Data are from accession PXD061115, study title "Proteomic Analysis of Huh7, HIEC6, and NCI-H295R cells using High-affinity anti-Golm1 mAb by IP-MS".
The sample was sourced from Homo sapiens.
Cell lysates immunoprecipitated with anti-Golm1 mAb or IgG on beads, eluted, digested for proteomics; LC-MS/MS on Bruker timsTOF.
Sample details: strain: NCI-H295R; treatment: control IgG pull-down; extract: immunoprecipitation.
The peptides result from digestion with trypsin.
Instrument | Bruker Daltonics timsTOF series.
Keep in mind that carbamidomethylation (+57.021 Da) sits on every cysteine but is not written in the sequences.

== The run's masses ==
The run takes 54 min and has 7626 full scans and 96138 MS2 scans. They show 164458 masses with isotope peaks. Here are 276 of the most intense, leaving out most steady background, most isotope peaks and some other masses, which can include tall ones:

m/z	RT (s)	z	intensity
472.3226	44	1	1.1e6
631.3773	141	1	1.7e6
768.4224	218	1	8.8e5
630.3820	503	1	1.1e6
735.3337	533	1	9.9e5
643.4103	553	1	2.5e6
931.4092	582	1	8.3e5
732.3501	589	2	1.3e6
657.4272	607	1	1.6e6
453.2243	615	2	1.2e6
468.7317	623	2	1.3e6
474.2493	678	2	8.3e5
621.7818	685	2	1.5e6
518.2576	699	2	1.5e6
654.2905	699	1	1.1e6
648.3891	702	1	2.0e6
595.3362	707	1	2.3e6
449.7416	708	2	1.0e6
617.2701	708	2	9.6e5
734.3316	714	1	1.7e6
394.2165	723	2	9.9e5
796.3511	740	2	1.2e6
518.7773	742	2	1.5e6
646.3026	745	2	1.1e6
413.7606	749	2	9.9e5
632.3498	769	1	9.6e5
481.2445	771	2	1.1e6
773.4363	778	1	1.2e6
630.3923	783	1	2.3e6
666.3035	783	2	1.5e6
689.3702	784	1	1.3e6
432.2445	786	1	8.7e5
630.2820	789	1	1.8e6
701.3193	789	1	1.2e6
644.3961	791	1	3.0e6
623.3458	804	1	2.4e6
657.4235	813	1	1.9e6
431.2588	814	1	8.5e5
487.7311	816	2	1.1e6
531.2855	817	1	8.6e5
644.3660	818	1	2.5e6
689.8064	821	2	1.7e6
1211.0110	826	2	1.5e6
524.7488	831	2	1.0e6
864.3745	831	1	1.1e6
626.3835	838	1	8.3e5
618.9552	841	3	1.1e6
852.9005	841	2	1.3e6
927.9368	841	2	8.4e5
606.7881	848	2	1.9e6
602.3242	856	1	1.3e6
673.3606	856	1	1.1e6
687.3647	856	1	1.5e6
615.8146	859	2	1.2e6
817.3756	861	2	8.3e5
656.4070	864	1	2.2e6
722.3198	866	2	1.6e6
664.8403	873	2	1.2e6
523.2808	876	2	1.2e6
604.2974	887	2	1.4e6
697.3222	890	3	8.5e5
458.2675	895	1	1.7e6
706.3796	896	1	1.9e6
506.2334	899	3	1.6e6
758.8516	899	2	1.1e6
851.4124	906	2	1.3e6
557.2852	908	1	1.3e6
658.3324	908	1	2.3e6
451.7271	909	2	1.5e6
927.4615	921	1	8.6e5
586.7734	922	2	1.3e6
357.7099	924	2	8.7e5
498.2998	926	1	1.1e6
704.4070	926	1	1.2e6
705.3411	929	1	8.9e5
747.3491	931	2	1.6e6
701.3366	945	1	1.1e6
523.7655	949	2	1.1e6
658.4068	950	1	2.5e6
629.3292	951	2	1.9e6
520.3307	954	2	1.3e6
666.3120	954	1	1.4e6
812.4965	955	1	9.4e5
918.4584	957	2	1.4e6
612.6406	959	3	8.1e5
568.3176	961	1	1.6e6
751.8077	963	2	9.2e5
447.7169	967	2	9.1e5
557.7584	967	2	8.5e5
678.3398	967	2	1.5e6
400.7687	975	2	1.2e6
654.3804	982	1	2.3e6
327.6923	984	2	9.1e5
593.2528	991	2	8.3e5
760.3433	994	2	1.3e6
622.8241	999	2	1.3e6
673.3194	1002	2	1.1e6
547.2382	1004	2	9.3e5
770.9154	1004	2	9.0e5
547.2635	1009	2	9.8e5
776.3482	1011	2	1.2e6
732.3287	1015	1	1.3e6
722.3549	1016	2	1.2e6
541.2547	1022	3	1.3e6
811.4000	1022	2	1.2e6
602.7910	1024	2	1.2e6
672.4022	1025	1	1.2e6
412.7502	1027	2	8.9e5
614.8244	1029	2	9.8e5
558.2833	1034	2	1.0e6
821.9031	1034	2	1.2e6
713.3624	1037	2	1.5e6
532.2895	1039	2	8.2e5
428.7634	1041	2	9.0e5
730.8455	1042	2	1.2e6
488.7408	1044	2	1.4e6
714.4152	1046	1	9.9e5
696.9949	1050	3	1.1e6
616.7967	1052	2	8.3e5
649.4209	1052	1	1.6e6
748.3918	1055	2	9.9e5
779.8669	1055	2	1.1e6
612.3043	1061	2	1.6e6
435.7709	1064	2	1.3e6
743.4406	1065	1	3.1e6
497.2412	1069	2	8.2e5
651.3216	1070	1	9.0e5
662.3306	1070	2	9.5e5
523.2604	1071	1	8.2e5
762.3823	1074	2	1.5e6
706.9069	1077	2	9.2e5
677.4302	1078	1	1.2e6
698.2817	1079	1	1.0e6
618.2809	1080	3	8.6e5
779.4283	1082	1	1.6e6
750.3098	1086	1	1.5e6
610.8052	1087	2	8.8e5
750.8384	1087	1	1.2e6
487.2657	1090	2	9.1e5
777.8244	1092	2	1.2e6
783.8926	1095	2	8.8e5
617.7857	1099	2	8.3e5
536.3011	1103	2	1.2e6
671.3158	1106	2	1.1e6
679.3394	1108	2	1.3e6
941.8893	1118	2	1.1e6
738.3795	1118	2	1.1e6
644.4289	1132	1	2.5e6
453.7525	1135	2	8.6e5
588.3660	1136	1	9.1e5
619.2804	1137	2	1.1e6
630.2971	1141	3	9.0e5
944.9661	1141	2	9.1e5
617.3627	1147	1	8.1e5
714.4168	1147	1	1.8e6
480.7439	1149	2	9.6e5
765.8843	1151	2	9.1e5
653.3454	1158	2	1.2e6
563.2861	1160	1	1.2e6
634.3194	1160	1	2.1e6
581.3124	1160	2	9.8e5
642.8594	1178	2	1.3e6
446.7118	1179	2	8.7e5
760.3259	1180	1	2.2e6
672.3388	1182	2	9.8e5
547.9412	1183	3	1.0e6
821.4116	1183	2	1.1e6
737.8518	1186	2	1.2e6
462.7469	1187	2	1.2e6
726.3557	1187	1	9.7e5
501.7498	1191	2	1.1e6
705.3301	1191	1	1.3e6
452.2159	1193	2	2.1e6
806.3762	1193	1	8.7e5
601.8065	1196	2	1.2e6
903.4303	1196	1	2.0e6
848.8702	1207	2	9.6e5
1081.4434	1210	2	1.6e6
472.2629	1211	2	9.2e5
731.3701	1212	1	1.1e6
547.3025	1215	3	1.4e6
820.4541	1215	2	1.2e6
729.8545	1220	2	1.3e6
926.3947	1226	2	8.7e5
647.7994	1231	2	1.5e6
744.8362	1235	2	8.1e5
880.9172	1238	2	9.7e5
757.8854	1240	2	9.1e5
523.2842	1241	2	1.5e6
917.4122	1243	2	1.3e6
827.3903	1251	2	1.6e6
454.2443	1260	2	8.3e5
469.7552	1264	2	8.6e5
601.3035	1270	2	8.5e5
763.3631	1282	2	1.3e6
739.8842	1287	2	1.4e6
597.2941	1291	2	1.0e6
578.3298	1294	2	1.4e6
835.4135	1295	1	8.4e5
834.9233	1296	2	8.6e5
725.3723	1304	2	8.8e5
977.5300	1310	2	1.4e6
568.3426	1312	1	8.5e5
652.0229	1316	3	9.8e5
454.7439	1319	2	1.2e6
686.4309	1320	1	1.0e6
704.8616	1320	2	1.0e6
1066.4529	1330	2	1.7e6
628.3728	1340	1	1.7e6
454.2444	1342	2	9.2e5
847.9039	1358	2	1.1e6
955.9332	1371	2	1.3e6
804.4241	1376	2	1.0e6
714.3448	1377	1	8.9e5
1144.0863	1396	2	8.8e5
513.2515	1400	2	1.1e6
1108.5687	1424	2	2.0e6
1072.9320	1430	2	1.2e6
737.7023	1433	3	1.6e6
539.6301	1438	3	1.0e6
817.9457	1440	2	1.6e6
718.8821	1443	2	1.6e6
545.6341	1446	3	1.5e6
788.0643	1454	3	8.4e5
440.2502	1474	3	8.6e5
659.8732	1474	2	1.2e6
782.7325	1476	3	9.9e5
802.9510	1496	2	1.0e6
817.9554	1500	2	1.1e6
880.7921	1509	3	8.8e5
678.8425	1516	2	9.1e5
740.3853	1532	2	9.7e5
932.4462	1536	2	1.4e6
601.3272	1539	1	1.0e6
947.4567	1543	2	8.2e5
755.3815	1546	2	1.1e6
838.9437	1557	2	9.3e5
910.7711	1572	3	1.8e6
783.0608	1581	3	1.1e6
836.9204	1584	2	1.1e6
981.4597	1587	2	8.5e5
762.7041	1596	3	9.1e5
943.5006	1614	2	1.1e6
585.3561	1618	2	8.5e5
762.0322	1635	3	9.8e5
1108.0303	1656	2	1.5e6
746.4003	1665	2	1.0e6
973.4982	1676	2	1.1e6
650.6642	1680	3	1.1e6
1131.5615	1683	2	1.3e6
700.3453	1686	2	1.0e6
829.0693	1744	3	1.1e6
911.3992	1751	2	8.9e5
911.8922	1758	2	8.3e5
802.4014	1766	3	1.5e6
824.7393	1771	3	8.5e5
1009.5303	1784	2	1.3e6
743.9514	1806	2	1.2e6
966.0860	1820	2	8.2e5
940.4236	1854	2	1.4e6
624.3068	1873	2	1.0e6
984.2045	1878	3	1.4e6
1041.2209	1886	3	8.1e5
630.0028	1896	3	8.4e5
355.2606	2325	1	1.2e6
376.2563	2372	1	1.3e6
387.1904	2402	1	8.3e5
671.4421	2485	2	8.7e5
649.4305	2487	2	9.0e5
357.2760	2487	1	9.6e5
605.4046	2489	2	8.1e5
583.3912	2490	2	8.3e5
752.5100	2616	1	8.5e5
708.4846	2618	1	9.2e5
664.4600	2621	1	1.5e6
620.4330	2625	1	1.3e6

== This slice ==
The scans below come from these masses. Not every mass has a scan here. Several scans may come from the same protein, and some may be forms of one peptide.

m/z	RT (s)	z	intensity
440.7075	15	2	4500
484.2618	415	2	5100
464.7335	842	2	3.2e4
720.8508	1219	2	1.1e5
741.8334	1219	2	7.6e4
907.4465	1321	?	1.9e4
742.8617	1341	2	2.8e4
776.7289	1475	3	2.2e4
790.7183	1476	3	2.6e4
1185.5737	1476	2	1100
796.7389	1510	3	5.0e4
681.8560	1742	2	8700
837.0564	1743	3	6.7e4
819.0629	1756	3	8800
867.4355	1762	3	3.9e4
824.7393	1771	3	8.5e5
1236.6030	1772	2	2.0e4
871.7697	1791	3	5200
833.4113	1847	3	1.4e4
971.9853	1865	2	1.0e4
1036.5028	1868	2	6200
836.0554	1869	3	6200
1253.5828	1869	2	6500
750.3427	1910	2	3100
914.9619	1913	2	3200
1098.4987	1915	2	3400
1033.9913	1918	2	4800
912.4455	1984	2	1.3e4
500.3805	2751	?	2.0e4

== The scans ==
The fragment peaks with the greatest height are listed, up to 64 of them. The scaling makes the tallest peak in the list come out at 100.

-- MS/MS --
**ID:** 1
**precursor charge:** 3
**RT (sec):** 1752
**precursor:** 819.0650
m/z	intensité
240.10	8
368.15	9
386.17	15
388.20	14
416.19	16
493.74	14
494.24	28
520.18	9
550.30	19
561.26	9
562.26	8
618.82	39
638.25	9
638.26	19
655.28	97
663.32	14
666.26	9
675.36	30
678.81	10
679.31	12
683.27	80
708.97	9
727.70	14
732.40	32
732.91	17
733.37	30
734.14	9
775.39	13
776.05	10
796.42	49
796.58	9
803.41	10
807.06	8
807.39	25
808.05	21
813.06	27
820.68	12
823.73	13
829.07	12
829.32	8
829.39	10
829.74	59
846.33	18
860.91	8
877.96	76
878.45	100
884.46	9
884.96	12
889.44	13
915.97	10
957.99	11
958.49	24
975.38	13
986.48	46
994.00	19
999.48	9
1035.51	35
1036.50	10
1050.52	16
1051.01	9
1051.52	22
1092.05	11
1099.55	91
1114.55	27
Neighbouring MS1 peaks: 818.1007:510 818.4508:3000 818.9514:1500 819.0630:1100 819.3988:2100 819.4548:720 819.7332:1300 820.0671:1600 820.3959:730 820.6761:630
Interpretation: EQQN[-17.0265]AFYEILHLPNLTEEQR
Assignment confidence: medium
Protein: Immunoglobulin G-binding protein A (spa, P38507, Staphylococcus aureus), a common contaminant, if the peptide is right
Annotated peaks: b2-H2O = 240.10; b3 = 386.17; y6^2+ = 388.20; y8^2+ = 493.74; y9^2+ = 550.30; y4 = 561.26; y10^2+ = 618.82; y11^2+ = 675.36; b11^2+ = 678.81; b11^2+ M+1 = 679.31; b6-H2O = 683.27; y18^3+ = 733.37; y6 = 775.39; y19^3+ = 776.05; y13^2+ = 796.42; prec-H2O^3+ = 813.06; b7-H2O = 846.33; y14^2+ = 877.96; y7 = 889.44; b8-H2O = 975.38; y8 = 986.48; y17^2+ = 1035.51; y18^2+ = 1099.55

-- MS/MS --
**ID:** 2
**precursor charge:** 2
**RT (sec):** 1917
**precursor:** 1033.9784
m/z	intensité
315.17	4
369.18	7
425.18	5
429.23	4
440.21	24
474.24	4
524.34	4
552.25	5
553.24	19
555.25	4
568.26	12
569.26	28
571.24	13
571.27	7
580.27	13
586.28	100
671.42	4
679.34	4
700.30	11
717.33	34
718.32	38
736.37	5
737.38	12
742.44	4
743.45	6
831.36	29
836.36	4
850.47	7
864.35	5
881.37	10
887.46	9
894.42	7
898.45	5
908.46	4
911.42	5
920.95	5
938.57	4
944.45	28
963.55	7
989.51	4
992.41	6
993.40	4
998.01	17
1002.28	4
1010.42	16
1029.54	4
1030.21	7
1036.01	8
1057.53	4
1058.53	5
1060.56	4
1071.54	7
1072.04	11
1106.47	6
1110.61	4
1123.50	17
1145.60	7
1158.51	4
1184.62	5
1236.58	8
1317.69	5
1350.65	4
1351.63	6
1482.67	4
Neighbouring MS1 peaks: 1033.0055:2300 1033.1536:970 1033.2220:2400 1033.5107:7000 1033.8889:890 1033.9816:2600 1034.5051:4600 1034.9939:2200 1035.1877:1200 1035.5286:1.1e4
Interpretation: EQQNAFYEILNMPNLNE
Assignment confidence: high
Protein: Immunoglobulin G-binding protein A (spa, P38507, Staphylococcus aureus), a common contaminant
Annotated peaks: b5-H2O = 553.24; y5-NH3 = 569.26; b5 = 571.24; y5 = 586.28; b6-H2O = 700.30; y6 = 717.33; b6 = 718.32; y7 = 831.36; b7-NH3 = 864.35; b7 = 881.37; y8 = 944.45; b8-H2O = 992.41; b8-NH3 = 993.40; b8 = 1010.42; y9 = 1057.53; y9 M+1 = 1058.53; b9-NH3 = 1106.47; b9 = 1123.50; b10 = 1236.58; b11 = 1350.65

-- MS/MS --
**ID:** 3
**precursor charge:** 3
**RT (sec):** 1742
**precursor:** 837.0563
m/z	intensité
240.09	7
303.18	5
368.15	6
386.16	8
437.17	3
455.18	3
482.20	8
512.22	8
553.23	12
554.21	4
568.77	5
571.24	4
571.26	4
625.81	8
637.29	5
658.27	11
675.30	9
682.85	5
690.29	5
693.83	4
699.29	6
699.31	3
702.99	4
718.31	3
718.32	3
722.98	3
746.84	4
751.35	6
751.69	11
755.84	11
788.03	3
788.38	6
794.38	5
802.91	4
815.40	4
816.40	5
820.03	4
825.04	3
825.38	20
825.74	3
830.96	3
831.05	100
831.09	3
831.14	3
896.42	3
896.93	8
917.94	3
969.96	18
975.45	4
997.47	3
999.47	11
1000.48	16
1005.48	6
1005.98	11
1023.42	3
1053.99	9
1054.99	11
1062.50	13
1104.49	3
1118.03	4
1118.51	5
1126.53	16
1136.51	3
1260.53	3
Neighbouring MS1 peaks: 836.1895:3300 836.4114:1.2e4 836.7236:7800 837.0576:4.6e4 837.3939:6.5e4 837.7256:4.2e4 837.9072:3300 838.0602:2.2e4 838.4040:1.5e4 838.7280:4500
Interpretation: no confident match

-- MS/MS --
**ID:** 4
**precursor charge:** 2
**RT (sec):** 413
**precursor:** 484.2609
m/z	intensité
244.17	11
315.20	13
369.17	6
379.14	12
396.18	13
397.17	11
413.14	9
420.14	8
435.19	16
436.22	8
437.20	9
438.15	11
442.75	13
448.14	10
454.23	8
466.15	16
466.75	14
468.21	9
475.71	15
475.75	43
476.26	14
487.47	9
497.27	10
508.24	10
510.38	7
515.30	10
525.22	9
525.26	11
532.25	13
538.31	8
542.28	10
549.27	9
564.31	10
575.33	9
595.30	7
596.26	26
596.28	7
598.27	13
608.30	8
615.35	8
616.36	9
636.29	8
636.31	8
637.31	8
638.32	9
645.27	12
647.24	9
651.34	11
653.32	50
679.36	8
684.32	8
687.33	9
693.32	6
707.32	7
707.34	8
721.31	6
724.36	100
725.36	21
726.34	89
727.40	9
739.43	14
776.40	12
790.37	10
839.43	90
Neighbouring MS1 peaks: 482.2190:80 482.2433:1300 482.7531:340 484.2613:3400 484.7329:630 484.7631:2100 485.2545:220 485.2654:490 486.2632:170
Interpretation: KLN[-17.0265]DAQAPK
Assignment confidence: low
Protein: Immunoglobulin G-binding protein A (spa, P38507, Staphylococcus aureus), a common contaminant, if the peptide is right
Annotated peaks: y2 = 244.17; y3 = 315.20; b4-H2O = 436.22; b4-NH3 = 437.20; b4 = 454.23; prec-NH3^2+ = 475.75; y5-NH3 = 497.27; b5-NH3 = 508.24; b5 = 525.26; b6-NH3 = 636.29; b6 = 653.32; b7-NH3 = 707.34; b7 = 724.36; y7 = 726.34; y8 = 839.43

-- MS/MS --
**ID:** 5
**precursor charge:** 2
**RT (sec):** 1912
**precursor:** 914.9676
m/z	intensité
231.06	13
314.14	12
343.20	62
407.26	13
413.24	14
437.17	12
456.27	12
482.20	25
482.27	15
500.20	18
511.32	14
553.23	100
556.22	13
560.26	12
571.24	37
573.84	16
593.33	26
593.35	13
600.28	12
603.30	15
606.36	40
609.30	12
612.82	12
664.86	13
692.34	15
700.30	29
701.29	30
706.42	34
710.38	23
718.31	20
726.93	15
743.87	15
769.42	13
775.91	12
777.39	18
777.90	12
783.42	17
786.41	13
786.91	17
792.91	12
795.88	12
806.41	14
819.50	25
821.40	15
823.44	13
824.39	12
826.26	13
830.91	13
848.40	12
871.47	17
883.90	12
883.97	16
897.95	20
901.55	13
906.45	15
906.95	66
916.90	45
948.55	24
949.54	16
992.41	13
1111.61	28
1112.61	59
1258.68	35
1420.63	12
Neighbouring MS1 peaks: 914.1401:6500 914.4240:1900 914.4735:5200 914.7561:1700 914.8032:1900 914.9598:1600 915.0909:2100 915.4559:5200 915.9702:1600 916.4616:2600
Interpretation: EQQNAFYEILHLPNL
Assignment confidence: high
Protein: Immunoglobulin G-binding protein A (spa, P38507, Staphylococcus aureus), a common contaminant
Annotated peaks: int(QNA) = 314.14; y3 = 343.20; y4 = 456.27; b4-H2O = 482.20; b4 = 500.20; b5-H2O = 553.23; b5 = 571.24; y5 = 593.35; b6-H2O = 700.30; b6-NH3 = 701.29; y6 = 706.42; b6 = 718.31; b12^2+ = 743.87; y13-NH3^2+ = 777.90; y13^2+ = 786.41; y13^2+ M+1 = 786.91; y7 = 819.50; prec-NH3^2+ = 906.45; y8 = 948.55; b8-H2O = 992.41; y9 = 1111.61; y10 = 1258.68

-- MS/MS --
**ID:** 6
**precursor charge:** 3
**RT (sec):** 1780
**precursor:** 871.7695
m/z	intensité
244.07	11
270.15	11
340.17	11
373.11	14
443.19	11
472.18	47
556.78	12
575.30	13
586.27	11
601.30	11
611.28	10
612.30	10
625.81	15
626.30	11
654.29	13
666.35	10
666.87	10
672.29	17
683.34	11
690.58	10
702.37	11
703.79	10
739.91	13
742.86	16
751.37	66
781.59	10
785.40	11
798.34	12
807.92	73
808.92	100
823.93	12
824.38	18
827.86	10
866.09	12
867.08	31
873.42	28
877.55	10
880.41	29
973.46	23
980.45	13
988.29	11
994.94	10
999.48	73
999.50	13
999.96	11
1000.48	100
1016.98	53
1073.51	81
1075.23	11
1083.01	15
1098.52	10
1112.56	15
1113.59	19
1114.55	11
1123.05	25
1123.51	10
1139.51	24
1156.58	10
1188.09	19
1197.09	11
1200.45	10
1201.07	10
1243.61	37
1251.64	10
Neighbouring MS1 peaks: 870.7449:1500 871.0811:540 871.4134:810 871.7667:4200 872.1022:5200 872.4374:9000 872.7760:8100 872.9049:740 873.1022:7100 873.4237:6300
Interpretation: KEQQNAFYEILHLPNLNEEQR
Assignment confidence: low
Protein: Immunoglobulin G-binding protein A (spa, P38507, Staphylococcus aureus), a common contaminant, if the peptide is right
Annotated peaks: y9^2+ = 556.78; b5-NH3 = 611.28; b10^2+ = 626.30; b12-NH3^2+ = 742.86; b12^2+ = 751.37; b13^2+ = 807.92; prec-NH3^3+ = 866.09; y8 = 999.48; b18-NH3^2+ = 1083.01; y9 = 1112.56; y18^2+ = 1114.55

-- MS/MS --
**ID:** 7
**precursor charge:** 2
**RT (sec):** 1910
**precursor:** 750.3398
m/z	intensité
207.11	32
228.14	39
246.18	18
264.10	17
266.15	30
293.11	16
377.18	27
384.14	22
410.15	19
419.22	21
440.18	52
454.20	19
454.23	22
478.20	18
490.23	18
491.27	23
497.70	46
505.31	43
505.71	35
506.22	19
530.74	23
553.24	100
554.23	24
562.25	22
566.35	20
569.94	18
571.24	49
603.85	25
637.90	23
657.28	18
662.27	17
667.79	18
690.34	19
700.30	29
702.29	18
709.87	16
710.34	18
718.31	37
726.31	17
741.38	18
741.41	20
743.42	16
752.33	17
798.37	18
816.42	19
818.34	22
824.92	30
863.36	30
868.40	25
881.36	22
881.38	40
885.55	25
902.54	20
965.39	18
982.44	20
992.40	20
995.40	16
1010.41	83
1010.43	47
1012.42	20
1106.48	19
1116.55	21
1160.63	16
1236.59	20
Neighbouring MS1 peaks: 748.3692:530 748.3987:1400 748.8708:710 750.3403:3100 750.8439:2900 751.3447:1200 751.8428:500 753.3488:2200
Against scan 2, this peptide measures about 567.28 Da lighter. Recurring here: scan 2's b5, b6, b7, b8 and b10.
Interpretation: EQQNAFYEILNM
Assignment confidence: high
Protein: Immunoglobulin G-binding protein A (spa, P38507, Staphylococcus aureus), a common contaminant
Annotated peaks: y2 = 264.10; y3 = 377.18; b5-H2O = 553.24; b5 = 571.24; b6-H2O = 700.30; b6 = 718.31; b7-H2O = 863.36; b7 = 881.38; b8-H2O = 992.40; b8 = 1010.43; b9-NH3 = 1106.48; b10 = 1236.59

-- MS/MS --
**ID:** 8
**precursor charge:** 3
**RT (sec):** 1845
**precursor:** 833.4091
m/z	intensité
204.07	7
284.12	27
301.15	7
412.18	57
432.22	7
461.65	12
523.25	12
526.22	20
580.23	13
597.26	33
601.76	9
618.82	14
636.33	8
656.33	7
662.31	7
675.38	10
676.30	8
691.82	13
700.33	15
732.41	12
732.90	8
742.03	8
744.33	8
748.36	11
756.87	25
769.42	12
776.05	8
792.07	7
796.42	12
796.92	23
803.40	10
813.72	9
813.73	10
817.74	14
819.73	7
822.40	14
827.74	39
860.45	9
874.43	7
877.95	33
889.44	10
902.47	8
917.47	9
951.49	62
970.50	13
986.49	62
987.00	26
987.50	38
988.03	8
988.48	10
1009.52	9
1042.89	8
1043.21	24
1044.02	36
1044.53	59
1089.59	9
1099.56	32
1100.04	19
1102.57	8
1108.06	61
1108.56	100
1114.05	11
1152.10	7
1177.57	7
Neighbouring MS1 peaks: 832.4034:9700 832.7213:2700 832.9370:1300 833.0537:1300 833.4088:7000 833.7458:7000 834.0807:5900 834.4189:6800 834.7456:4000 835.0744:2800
Interpretation: [+26.0157]-EQQNAFYEILHLPNLTEEQR
Assignment confidence: fairly high
Protein: Immunoglobulin G-binding protein A (spa, P38507, Staphylococcus aureus), a common contaminant
Annotated peaks: b2 = 284.12; b3 = 412.18; y3 = 432.22; b4 = 526.22; b5-NH3 = 580.23; b5 = 597.26; y10^2+ = 618.82; y5 = 662.31; b11-NH3^2+ = 691.82; b11^2+ = 700.33; b6 = 744.33; b12-NH3^2+ = 748.36; b12^2+ = 756.87; y13^2+ = 796.42; y13^2+ M+1 = 796.92; prec-NH3^3+ = 827.74; y14^2+ = 877.95; y7 = 889.44; y15^2+ = 951.49; y8 = 986.49; y16^2+ = 987.00; y16^2+ M+1 = 987.50; y17^2+ = 1044.02; y17^2+ M+1 = 1044.53; y9 = 1099.56; y18^2+ = 1108.06; y18^2+ M+1 = 1108.56

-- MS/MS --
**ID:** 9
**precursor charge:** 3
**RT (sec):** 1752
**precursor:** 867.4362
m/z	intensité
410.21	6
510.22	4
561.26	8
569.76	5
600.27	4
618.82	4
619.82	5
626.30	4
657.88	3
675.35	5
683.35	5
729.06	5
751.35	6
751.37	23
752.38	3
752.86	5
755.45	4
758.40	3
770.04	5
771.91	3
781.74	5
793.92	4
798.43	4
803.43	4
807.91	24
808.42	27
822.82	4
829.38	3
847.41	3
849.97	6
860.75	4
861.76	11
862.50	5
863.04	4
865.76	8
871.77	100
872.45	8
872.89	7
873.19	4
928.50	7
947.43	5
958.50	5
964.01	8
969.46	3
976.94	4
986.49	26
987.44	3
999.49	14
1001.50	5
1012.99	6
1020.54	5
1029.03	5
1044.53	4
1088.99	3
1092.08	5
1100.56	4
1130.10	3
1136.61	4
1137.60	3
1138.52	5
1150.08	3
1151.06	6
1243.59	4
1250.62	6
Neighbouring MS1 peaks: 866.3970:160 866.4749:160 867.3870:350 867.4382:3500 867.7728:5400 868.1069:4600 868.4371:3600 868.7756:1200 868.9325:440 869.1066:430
Against scan 8, the neutral mass is about 102.08 Da heavier. Shared peaks include scan 8's y8 and y10^2+. Shifted by that mass, divided by the ion's charge: that scan's b11^2+ to 751.37 (b12^2+ here), b12^2+ to 807.91 (b13^2+ here).
Interpretation: KEQQNAFYEILHLPNLTEEQR
Assignment confidence: medium
Protein: Immunoglobulin G-binding protein A (spa, P38507, Staphylococcus aureus), a common contaminant, if the peptide is right
Annotated peaks: y4 = 561.26; b9^2+ = 569.76; y10^2+ = 618.82; b10^2+ = 626.30; y11^2+ = 675.35; b12^2+ = 751.37; b13^2+ = 807.91; b13^2+ M+1 = 808.42; b7-NH3 = 829.38; prec-NH3^3+ = 861.76; y8-NH3 = 969.46; y8 = 986.49; b17^2+ = 1020.54; b9 = 1138.52

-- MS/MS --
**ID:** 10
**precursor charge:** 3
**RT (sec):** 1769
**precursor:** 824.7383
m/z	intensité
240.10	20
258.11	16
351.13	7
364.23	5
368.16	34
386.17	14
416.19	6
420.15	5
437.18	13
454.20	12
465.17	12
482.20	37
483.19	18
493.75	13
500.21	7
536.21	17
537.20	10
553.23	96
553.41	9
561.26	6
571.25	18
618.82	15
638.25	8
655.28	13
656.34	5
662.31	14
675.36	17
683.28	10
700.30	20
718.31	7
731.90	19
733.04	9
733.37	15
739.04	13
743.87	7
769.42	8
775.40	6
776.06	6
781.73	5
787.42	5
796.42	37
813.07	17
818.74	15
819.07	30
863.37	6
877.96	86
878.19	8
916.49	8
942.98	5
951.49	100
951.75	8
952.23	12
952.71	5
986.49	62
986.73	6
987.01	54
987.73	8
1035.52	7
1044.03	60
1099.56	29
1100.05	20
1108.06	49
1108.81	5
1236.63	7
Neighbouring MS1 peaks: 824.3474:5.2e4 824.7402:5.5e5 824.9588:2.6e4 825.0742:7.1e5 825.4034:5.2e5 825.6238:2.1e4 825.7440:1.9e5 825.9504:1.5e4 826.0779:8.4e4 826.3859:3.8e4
Compared with scan 8, this peptide measures about 26.01 Da lighter. The peaks in common include scan 8's y8, y10^2+, y13^2+, y14^2+, y15^2+, y16^2+, y17^2+ and y18^2+. Shifted by that mass: scan 8's b2 to 258.11, b3 to 386.17, b4 to 500.21, b5 to 571.25, b6 to 718.31.
Interpretation: EQQNAFYEILHLPNLTEEQR
Assignment confidence: high
Protein: Immunoglobulin G-binding protein A (spa, P38507, Staphylococcus aureus), a common contaminant
Annotated peaks: b2-H2O = 240.10; b2 = 258.11; int(ILH) = 364.23; b3-H2O = 368.16; b3 = 386.17; b4-H2O = 482.20; y8^2+ = 493.75; b4 = 500.21; b5-H2O = 553.23; y4 = 561.26; b5 = 571.25; y10^2+ = 618.82; y5 = 662.31; y11^2+ = 675.36; b6-H2O = 700.30; b6 = 718.31; y12^2+ = 731.90; y18^3+ = 739.04; b12^2+ = 743.87; y6 = 775.40; y19^3+ = 781.73; y13-H2O^2+ = 787.42; y13^2+ = 796.42; prec-H2O^3+ = 818.74; prec-NH3^3+ = 819.07; b7-H2O = 863.37; y14^2+ = 877.96; y15-NH3^2+ = 942.98; y15^2+ = 951.49; y8 = 986.49; y16^2+ = 987.01; y17-NH3^2+ = 1035.52; y17^2+ = 1044.03; y18^2+ = 1108.06; y10 = 1236.63

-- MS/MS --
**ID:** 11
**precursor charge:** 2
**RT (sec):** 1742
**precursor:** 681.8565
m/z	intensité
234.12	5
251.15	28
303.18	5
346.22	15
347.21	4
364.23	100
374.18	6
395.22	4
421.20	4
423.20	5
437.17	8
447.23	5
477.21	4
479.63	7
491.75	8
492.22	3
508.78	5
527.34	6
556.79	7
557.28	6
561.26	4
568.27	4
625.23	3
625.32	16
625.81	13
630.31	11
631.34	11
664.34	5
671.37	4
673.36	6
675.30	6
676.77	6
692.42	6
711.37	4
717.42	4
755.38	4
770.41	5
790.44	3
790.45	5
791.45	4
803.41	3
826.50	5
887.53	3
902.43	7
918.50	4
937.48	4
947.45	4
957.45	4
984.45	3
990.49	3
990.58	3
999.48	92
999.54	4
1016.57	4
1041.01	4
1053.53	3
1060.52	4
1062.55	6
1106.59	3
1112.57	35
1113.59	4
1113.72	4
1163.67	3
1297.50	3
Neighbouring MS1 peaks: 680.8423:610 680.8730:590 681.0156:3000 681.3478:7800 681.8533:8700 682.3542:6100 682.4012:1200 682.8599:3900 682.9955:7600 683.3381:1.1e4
Interpretation: LHLPNLNEEQR
Assignment confidence: high
Protein: Immunoglobulin G-binding protein A (spa, P38507, Staphylococcus aureus), a common contaminant
Annotated peaks: b2 = 251.15; y2 = 303.18; b3-H2O = 346.22; b3 = 364.23; y9^2+ = 556.79; y4 = 561.26; int(PNLNE) = 568.27; y10^2+ = 625.32; prec-NH3^2+ = 673.36; y5 = 675.30; y7 = 902.43; y8 = 999.48; b9 = 1060.52; y9 = 1112.57

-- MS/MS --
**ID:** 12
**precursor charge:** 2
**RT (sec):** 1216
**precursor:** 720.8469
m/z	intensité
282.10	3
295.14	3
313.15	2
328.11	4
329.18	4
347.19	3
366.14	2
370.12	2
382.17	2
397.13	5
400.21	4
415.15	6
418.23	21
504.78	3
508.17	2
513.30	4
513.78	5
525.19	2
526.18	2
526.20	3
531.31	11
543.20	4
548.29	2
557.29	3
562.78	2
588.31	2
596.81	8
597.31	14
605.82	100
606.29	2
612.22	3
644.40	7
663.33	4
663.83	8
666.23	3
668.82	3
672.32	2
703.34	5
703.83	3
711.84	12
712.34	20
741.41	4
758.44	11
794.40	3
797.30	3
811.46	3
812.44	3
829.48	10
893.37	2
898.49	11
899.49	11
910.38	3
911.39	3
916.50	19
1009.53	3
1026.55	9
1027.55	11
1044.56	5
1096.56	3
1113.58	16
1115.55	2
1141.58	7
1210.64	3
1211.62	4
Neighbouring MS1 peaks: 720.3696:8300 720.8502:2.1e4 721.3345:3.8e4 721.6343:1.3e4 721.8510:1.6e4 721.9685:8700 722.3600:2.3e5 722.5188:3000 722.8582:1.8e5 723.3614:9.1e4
Interpretation: DDPSQS[-18.0106]ANLLAEAK
Assignment confidence: medium
Other contenders: DDPS[-18.0106]QSANLLAEAK (very low)
Protein: Immunoglobulin G-binding protein A (spa, P38507, Staphylococcus aureus), a common contaminant
Annotated peaks, taking the likeliest candidate: int(PSQ-H2O) = 295.14; int(PSQ) = 313.15; b3 = 328.11; y3-H2O = 329.18; y3 = 347.19; int(PSQS[-18.0106]) = 382.17; b4-H2O = 397.13; y4-H2O = 400.21; b4 = 415.15; y4 = 418.23; y10-H2O^2+ = 504.78; y5-H2O = 513.30; y10^2+ = 513.78; b5-H2O = 525.19; b5-NH3 = 526.18; y5 = 531.31; b5 = 543.20; y11-H2O^2+ = 548.29; y11^2+ = 557.29; y12-H2O^2+ = 596.81; y12-NH3^2+ = 597.31; y12^2+ = 605.82; b6 = 612.22; y6 = 644.40; y13^2+ = 663.33; b7-NH3 = 666.23; prec-H2O^2+ = 711.84; prec-NH3^2+ = 712.34; y7-NH3 = 741.41; y7 = 758.44; b8 = 797.30; y8-H2O = 811.46; y8-NH3 = 812.44; y8 = 829.48; y9 = 898.49; y9 M+1 = 899.49; b9 = 910.38; y10-NH3 = 1009.53; y10 = 1026.55; y11-NH3 = 1096.56; y11 = 1113.58; y12 = 1210.64

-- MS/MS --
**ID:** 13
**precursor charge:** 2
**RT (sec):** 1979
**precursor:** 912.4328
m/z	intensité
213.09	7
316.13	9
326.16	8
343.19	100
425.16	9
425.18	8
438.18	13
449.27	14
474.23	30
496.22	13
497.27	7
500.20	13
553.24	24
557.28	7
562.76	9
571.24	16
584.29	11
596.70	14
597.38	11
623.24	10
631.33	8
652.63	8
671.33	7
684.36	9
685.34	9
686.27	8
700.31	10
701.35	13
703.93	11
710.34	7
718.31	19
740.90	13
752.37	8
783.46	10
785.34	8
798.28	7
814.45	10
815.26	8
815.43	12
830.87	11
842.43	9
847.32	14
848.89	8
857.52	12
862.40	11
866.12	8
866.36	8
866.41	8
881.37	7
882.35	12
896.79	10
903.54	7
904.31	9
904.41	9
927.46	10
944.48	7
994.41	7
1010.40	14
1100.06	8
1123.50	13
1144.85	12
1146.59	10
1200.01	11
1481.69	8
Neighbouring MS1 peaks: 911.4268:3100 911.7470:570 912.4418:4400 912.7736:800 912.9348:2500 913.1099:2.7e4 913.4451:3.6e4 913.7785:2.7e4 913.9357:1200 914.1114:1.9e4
Against scan 2, the neutral mass is about 243.09 Da lighter. Recurring here: that scan's b5, b6, b7, b8 and b9. Moved by the same mass: that scan's y5 to 343.19 (y3 here), y6 to 474.23 (y4 here), y8 to 701.35 (y6 here), y9 to 814.45 (y7 here).
Interpretation: EQQNAFYEILNMPNL
Assignment confidence: high
Protein: Immunoglobulin G-binding protein A (spa, P38507, Staphylococcus aureus), a common contaminant
Annotated peaks: y3-NH3 = 326.16; y3 = 343.19; y4 = 474.23; b4 = 500.20; b5-H2O = 553.24; b5 = 571.24; y6 = 701.35; b6 = 718.31; y7 = 814.45; b7 = 881.37; b8 = 1010.40; b9 = 1123.50

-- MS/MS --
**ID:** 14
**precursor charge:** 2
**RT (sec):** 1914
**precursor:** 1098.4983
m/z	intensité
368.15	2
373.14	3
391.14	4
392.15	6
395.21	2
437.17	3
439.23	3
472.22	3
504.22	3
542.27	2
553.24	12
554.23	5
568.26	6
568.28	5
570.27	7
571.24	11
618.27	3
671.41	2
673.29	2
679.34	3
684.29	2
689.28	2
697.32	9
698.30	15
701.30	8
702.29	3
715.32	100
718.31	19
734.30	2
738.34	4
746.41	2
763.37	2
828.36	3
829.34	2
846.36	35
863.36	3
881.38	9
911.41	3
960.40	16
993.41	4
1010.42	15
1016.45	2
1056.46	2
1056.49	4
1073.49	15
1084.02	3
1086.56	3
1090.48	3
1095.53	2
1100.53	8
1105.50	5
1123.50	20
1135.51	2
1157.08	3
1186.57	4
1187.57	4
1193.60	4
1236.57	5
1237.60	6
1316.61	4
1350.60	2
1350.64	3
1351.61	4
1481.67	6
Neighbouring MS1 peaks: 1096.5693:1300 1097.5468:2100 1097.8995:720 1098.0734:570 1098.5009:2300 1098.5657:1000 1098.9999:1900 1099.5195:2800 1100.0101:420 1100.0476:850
Relative to scan 2, this peptide measures about 129.04 Da heavier. Shared peaks include that scan's b5, b6, b7, b8, b9, b10 and b11. Moved by the same mass: scan 2's y5 to 715.32 (y6 here), y6 to 846.36 (y7 here), y7 to 960.40 (y8 here), y8 to 1073.49 (y9 here), y9 to 1186.57 (y10 here).
Interpretation: EQQNAFYEILNMPNLNEE
Assignment confidence: high
Protein: Immunoglobulin G-binding protein A (spa, P38507, Staphylococcus aureus), a common contaminant
Annotated peaks: b3-H2O = 368.15; y3-H2O = 373.14; y3 = 391.14; int(PNLN) = 439.23; y4 = 504.22; b5-H2O = 553.24; b5 = 571.24; y5 = 618.27; y6-H2O = 697.32; y6-NH3 = 698.30; y6 = 715.32; b6 = 718.31; y7-H2O = 828.36; y7-NH3 = 829.34; y7 = 846.36; b7-H2O = 863.36; b7 = 881.38; y8 = 960.40; b8 = 1010.42; y9-NH3 = 1056.46; y9 = 1073.49; b9-H2O = 1105.50; b9 = 1123.50; y10 = 1186.57; y10 M+1 = 1187.57; b10 = 1236.57; b11 = 1350.64; b12 = 1481.67

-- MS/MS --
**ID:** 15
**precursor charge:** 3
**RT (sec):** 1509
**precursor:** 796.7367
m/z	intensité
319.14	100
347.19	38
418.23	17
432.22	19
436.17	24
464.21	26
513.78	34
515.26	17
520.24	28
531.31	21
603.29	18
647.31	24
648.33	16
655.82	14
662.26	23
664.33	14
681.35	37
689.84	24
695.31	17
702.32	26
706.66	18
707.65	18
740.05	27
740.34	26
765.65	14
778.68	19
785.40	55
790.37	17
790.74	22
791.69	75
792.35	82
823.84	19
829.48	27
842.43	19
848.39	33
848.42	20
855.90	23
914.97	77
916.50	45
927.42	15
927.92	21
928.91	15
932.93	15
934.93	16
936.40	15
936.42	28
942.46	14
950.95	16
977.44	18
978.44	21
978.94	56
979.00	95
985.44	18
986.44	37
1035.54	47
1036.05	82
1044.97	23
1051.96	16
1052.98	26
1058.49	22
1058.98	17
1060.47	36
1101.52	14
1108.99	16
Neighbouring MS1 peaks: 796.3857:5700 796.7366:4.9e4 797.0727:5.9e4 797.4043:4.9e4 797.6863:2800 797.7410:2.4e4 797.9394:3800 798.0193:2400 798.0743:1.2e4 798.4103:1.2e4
Interpretation: NGFIQSLK[+42.0106]DDPSQSANLLAEAK
Assignment confidence: fairly high
Protein: Immunoglobulin G-binding protein A (spa, P38507, Staphylococcus aureus), a common contaminant
Annotated peaks: b3 = 319.14; y3 = 347.19; y4 = 418.23; b4 = 432.22; y10-H2O^2+ = 513.78; y5 = 531.31; b6 = 647.31; prec-H2O^3+ = 790.74; y8 = 829.48; y17^2+ = 914.97; y9 = 916.50; y18^2+ = 979.00; y19^2+ = 1035.54; y19^2+ M+1 = 1036.05

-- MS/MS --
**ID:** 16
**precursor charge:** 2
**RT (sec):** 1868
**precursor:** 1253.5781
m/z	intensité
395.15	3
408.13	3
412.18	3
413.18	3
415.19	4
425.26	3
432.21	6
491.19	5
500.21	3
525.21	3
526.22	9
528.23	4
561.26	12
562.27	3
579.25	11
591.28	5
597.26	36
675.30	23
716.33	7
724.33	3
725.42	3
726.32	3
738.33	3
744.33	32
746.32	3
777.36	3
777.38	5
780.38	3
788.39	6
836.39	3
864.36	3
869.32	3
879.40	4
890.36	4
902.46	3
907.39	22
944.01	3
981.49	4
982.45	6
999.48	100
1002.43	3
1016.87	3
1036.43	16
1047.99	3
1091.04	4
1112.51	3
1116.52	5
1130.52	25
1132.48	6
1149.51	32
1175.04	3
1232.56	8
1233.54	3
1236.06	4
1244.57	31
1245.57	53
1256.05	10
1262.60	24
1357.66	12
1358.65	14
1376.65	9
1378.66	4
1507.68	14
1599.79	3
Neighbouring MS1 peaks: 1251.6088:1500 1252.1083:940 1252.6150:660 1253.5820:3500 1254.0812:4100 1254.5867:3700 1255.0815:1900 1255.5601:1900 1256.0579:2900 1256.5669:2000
Interpretation: [+26.0157]-EQQNAFYEILNMPNLNEEQR
Assignment confidence: fairly high
Protein: Immunoglobulin G-binding protein A (spa, P38507, Staphylococcus aureus), a common contaminant
Annotated peaks: b3-NH3 = 395.15; b3 = 412.18; y3-NH3 = 415.19; y3 = 432.21; b4 = 526.22; y4 = 561.26; b5-H2O = 579.25; b5 = 597.26; y5 = 675.30; a6 = 716.33; b6-H2O = 726.32; b6 = 744.33; y6 = 788.39; b7-NH3 = 890.36; b7 = 907.39; y8-NH3 = 982.45; y8 = 999.48; b8 = 1036.43; y17^2+ = 1047.99; y9-H2O = 1112.51; y9 = 1130.52; b9-NH3 = 1132.48; b9 = 1149.51; y10 = 1244.57; b10-NH3 = 1245.57; b10 = 1262.60; y11 = 1357.66; b11-H2O = 1358.65; b11 = 1376.65; b12 = 1507.68; y13 = 1599.79

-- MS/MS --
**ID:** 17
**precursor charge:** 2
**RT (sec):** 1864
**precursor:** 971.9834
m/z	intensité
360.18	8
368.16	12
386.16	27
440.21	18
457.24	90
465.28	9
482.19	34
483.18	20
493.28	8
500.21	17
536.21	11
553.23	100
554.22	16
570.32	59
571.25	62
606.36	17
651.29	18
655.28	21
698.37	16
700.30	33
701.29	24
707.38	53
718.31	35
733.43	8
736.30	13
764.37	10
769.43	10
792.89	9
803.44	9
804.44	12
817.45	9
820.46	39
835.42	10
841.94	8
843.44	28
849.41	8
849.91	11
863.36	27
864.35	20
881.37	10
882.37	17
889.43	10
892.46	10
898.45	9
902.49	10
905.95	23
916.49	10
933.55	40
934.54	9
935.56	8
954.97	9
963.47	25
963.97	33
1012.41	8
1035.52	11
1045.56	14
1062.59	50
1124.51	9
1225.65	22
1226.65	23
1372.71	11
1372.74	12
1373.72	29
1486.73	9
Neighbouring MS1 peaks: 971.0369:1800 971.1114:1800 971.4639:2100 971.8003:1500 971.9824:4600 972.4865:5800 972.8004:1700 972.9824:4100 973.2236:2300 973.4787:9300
Compared with scan 5, the neutral mass is about 114.03 Da heavier. Recurring here: that scan's b4, b5 and b6. Shifted by that mass: that scan's y3 to 457.24 (y4 here), y5 to 707.38 (y6 here), y6 to 820.46 (y7 here), y7 to 933.55 (y8 here), y8 to 1062.59 (y9 here).
Interpretation: EQQNAFYEILHLPNLN
Assignment confidence: high
Protein: Immunoglobulin G-binding protein A (spa, P38507, Staphylococcus aureus), a common contaminant
Annotated peaks: y3 = 360.18; b3-H2O = 368.16; b3 = 386.16; y4-NH3 = 440.21; y4 = 457.24; b4-H2O = 482.19; b4-NH3 = 483.18; int(EILH) = 493.28; b4 = 500.21; b5-H2O = 553.23; b5-NH3 = 554.22; y5 = 570.32; b5 = 571.25; b6-H2O = 700.30; b6-NH3 = 701.29; y6 = 707.38; b6 = 718.31; y7-NH3 = 803.44; y7 = 820.46; y14^2+ = 843.44; b14^2+ = 849.41; b14^2+ M+1 = 849.91; b7-H2O = 863.36; b7-NH3 = 864.35; b7 = 881.37; y15-H2O^2+ = 898.45; b15^2+ = 905.95; y8 = 933.55; prec-NH3^2+ = 963.47; prec-NH3^2+ M+1 = 963.97; y9-NH3 = 1045.56; y9 = 1062.59; y10 = 1225.65; y10 M+1 = 1226.65; y11 = 1372.74; b12 = 1486.73

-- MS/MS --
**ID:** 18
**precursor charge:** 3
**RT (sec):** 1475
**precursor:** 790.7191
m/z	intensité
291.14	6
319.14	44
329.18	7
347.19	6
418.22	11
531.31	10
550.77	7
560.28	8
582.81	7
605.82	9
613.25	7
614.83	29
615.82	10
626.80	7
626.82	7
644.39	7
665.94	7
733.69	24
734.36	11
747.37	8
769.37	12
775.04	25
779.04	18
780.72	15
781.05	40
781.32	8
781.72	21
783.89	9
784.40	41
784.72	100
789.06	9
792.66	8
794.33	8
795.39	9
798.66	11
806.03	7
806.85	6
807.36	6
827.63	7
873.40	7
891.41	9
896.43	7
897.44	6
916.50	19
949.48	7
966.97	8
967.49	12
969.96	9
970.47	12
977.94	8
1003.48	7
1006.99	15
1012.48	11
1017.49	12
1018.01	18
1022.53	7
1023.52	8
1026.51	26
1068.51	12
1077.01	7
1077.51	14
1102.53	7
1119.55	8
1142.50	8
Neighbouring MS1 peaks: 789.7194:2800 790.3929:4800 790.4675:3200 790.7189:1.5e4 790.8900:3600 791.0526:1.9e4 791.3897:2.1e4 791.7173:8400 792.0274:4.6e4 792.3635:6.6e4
Compared with scan 15, this peptide measures about 18.05 Da lighter. Recurring here: that scan's b3, y3, y4, y5 and y9. Moved by the same mass, divided by the ion's charge: that scan's y18^2+ to 969.96, y19^2+ to 1026.51.
Interpretation: NGFIQSLKDDPSQSANLLAEAK and an aluminium ion in place of three protons (+23.958 Da), position not fixed by the fragments
Assignment confidence: fairly high
Protein: Immunoglobulin G-binding protein A (spa, P38507, Staphylococcus aureus), a common contaminant
Annotated peaks: a3 = 291.14; b3 = 319.14; y3-H2O = 329.18; y3 = 347.19; y4 = 418.22; y5 = 531.31; b5 = 560.28; y12-H2O^2+ = 605.82; y12^2+ = 614.83; y6 = 644.39; y20^3+ = 733.69; prec-H2O^3+ = 784.72; b15^2+ = 806.85; y9 = 916.50; y18^2+ = 969.96; y18^2+ M+1 = 970.47; b19-H2O^2+ = 1003.48; b19^2+ = 1012.48; y19-H2O^2+ = 1017.49; y19-NH3^2+ = 1018.01; y19^2+ = 1026.51; b20-NH3^2+ = 1068.51; b20^2+ = 1077.01; b20^2+ M+1 = 1077.51; y21-H2O^2+ = 1119.55; b10 = 1142.50

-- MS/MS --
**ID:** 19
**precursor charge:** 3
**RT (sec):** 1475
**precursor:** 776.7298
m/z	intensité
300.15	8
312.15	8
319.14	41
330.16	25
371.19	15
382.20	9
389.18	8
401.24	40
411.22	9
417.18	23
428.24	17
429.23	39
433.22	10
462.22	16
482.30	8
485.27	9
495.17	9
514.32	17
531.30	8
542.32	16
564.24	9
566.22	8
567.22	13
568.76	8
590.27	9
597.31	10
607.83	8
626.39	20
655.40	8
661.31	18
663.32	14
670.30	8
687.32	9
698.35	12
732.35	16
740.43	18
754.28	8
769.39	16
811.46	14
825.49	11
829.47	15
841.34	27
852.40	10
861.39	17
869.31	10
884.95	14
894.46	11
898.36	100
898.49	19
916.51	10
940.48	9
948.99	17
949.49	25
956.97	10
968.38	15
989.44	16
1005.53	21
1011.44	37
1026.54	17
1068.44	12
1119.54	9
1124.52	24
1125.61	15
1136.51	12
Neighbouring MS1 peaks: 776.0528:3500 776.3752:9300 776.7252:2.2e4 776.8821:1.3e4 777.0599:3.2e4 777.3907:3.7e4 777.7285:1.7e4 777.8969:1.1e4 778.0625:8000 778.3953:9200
Interpretation: none found

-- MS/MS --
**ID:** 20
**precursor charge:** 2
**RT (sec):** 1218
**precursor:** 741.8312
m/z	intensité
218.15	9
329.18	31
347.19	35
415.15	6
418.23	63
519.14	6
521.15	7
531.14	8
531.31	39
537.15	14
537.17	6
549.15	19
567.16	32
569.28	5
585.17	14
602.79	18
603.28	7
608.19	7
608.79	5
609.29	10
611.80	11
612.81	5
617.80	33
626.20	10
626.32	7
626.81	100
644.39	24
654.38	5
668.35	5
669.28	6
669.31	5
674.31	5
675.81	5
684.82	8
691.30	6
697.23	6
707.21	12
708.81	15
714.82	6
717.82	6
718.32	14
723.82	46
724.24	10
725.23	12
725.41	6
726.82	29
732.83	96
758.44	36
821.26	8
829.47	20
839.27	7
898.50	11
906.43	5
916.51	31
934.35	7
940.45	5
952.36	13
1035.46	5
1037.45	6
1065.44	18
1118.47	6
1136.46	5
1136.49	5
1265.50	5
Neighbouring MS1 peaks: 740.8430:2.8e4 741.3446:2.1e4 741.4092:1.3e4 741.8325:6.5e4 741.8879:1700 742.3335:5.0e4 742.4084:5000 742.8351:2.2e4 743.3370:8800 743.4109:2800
Interpretation: unknown

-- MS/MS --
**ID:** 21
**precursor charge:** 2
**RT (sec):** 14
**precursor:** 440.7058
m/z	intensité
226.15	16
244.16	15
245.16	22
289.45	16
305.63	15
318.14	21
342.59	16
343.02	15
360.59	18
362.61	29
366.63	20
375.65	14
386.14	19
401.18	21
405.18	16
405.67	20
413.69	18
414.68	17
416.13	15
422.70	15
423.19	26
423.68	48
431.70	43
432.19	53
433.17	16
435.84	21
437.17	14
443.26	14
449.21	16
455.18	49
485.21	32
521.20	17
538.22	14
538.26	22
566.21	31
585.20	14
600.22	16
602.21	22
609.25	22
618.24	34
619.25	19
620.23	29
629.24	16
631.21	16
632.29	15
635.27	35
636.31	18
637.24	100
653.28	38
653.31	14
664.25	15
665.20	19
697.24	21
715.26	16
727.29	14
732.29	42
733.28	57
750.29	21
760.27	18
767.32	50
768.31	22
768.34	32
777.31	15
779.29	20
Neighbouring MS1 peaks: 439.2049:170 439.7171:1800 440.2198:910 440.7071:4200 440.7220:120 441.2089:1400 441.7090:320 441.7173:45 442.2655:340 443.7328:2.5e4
Interpretation: LNDAQAPK with an aluminium ion in place of three protons (+23.958 Da); the site is not settled
Assignment confidence: fairly high
Protein: Immunoglobulin G-binding protein A (spa, P38507, Staphylococcus aureus), a common contaminant
Annotated peaks: y2-H2O = 226.15; y2 = 244.16; y6-H2O^2+ = 318.14; y7-NH3^2+ = 375.65; prec-H2O^2+ = 431.70; prec-NH3^2+ = 432.19; y4 = 443.26; a5 = 538.22; b5 = 566.21; a6 = 609.25; b6-H2O = 619.25; b6-NH3 = 620.23; y6-H2O = 635.27; b6 = 637.24; y6 = 653.28; y7-NH3 = 750.29; y7 = 767.32

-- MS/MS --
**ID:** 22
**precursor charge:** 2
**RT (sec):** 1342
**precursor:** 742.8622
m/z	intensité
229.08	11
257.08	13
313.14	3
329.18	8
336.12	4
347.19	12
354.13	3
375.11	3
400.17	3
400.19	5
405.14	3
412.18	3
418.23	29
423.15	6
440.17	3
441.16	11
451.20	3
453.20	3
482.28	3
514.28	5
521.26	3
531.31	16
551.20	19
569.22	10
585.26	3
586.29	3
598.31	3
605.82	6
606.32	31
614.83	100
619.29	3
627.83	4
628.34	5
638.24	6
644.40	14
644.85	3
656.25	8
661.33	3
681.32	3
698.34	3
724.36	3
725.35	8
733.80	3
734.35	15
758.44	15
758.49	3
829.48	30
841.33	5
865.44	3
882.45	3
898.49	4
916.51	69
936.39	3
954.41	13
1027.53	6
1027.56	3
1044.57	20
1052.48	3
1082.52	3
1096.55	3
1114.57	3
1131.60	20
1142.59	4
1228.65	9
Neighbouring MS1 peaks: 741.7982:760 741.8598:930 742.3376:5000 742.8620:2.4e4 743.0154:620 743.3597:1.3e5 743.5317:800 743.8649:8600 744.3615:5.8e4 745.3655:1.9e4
Relative to scan 18, the neutral mass is about 885.43 Da lighter. The peaks in common include scan 18's y3, y4, y5, y6, y9 and y12^2+. Moved by the same mass: scan 18's b10 to 257.08 (b2 here).
Interpretation: [+26.0157]-DDPSQSANLLAEAK
Assignment confidence: fairly high
Protein: Immunoglobulin G-binding protein A (spa, P38507, Staphylococcus aureus), a common contaminant
Annotated peaks: a2 = 229.08; b2 = 257.08; y3-H2O = 329.18; y3 = 347.19; b3 = 354.13; y4 = 418.23; b4-H2O = 423.15; b4 = 441.16; y10-NH3^2+ = 514.28; y5 = 531.31; b5-H2O = 551.20; b5 = 569.22; int(PSQSAN) = 585.26; y12-H2O^2+ = 605.82; y12-NH3^2+ = 606.32; y12^2+ = 614.83; b6-H2O = 638.24; y6 = 644.40; b6 = 656.25; prec-NH3^2+ = 734.35; y7 = 758.44; y8 = 829.48; b8 = 841.33; y9-H2O = 898.49; y9 = 916.51; b9-H2O = 936.39; b9 = 954.41; y10-NH3 = 1027.53; y10 = 1044.57; y11-NH3 = 1114.57; y11 = 1131.60; y12 = 1228.65

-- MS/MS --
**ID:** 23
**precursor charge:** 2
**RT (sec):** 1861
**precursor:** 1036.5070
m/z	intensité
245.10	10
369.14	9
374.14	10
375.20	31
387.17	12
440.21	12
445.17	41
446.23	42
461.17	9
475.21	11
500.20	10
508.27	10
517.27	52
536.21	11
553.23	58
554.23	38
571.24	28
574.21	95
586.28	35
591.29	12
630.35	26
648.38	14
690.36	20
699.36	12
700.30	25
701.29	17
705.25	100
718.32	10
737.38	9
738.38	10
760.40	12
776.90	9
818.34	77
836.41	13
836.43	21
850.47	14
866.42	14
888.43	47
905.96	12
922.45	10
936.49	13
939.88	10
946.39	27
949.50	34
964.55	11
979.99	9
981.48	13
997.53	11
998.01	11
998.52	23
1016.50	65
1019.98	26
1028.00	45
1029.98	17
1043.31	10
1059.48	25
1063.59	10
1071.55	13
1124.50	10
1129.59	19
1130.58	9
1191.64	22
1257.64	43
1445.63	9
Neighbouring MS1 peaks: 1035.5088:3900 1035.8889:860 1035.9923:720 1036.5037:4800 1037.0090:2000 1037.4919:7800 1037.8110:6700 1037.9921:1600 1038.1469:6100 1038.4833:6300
Against scan 17, the neutral mass is about 129.05 Da heavier. Shared peaks include scan 17's b5, b6 and b15^2+. Shifted by that mass: that scan's y4 to 586.28 (y5 here), y5 to 699.36 (y6 here), y6 to 836.43 (y7 here), y7 to 949.50 (y8 here), y9 to 1191.64 (y10 here).
Interpretation: EQQNAFYEILHLPNLNE
Assignment confidence: high
Protein: Immunoglobulin G-binding protein A (spa, P38507, Staphylococcus aureus), a common contaminant
Annotated peaks: b3-NH3 = 369.14; b5-H2O = 553.23; b5-NH3 = 554.23; b5 = 571.24; y5 = 586.28; y6 = 699.36; b6-H2O = 700.30; b6-NH3 = 701.29; b6 = 718.32; y7 = 836.43; b15^2+ = 905.96; y8 = 949.50; prec-NH3^2+ = 1028.00; y10 = 1191.64

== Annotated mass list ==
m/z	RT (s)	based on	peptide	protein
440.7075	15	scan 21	LNDAQAPK + an aluminium ion in place of three protons (+23.958 Da) (site open)	spa of Staphylococcus aureus, a contaminant
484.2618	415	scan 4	KLN[-17.0265]DAQAPK (uncertain)	spa of Staphylococcus aureus, a contaminant, if the peptide is right
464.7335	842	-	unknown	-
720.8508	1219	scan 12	DDPSQS[-18.0106]ANLLAEAK (site uncertain)	spa of Staphylococcus aureus, a contaminant
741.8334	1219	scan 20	unknown	-
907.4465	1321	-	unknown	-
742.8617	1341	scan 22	[+26.0157]-DDPSQSANLLAEAK	spa of Staphylococcus aureus, a contaminant
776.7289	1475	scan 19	unknown	-
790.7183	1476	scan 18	NGFIQSLKDDPSQSANLLAEAK, carrying an aluminium ion in place of three protons (+23.958 Da) at an undetermined site	spa of Staphylococcus aureus, a contaminant
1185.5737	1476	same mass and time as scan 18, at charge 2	NGFIQSLKDDPSQSANLLAEAK with an aluminium ion in place of three protons (+23.958 Da) (unlocalised)	spa of Staphylococcus aureus, a contaminant
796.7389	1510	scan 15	NGFIQSLK[+42.0106]DDPSQSANLLAEAK	spa of Staphylococcus aureus, a contaminant
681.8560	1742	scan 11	LHLPNLNEEQR	spa of Staphylococcus aureus, a contaminant
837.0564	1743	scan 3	unknown	-
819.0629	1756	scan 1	EQQN[-17.0265]AFYEILHLPNLTEEQR (uncertain)	spa of Staphylococcus aureus, a contaminant, if the peptide is right
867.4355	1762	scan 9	KEQQNAFYEILHLPNLTEEQR (uncertain)	spa of Staphylococcus aureus, a contaminant, if the peptide is right
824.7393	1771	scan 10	EQQNAFYEILHLPNLTEEQR	spa of Staphylococcus aureus, a contaminant
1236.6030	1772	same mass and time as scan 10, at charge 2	EQQNAFYEILHLPNLTEEQR	spa of Staphylococcus aureus, a contaminant
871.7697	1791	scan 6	KEQQNAFYEILHLPNLNEEQR (only a guess)	spa of Staphylococcus aureus, a contaminant, if the peptide is right
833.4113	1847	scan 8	[+26.0157]-EQQNAFYEILHLPNLTEEQR	spa of Staphylococcus aureus, a contaminant
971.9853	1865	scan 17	EQQNAFYEILHLPNLN	spa of Staphylococcus aureus, a contaminant
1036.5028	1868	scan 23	EQQNAFYEILHLPNLNE	spa of Staphylococcus aureus, a contaminant
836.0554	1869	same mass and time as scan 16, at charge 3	[+26.0157]-EQQNAFYEILNMPNLNEEQR	spa of Staphylococcus aureus, a contaminant
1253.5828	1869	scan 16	[+26.0157]-EQQNAFYEILNMPNLNEEQR	spa of Staphylococcus aureus, a contaminant
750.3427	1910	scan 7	EQQNAFYEILNM	spa of Staphylococcus aureus, a contaminant
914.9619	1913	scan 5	EQQNAFYEILHLPNL	spa of Staphylococcus aureus, a contaminant
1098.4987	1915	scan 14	EQQNAFYEILNMPNLNEE	spa of Staphylococcus aureus, a contaminant
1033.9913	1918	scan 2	EQQNAFYEILNMPNLNE	spa of Staphylococcus aureus, a contaminant
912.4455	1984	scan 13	EQQNAFYEILNMPNL	spa of Staphylococcus aureus, a contaminant
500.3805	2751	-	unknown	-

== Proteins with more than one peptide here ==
- Scans 2, 5, 7, 8, 10, 11, 12, 13, 14, 15, 16, 17, 18, 21, 22 and 23: 13 peptides of Immunoglobulin G-binding protein A (spa, P38507, Staphylococcus aureus), a common contaminant. These scans cover residues 161-202, 219-238, 262-269 and 277-296 of its 508 residues. Scans 1, 4, 6 and 9 may belong here too.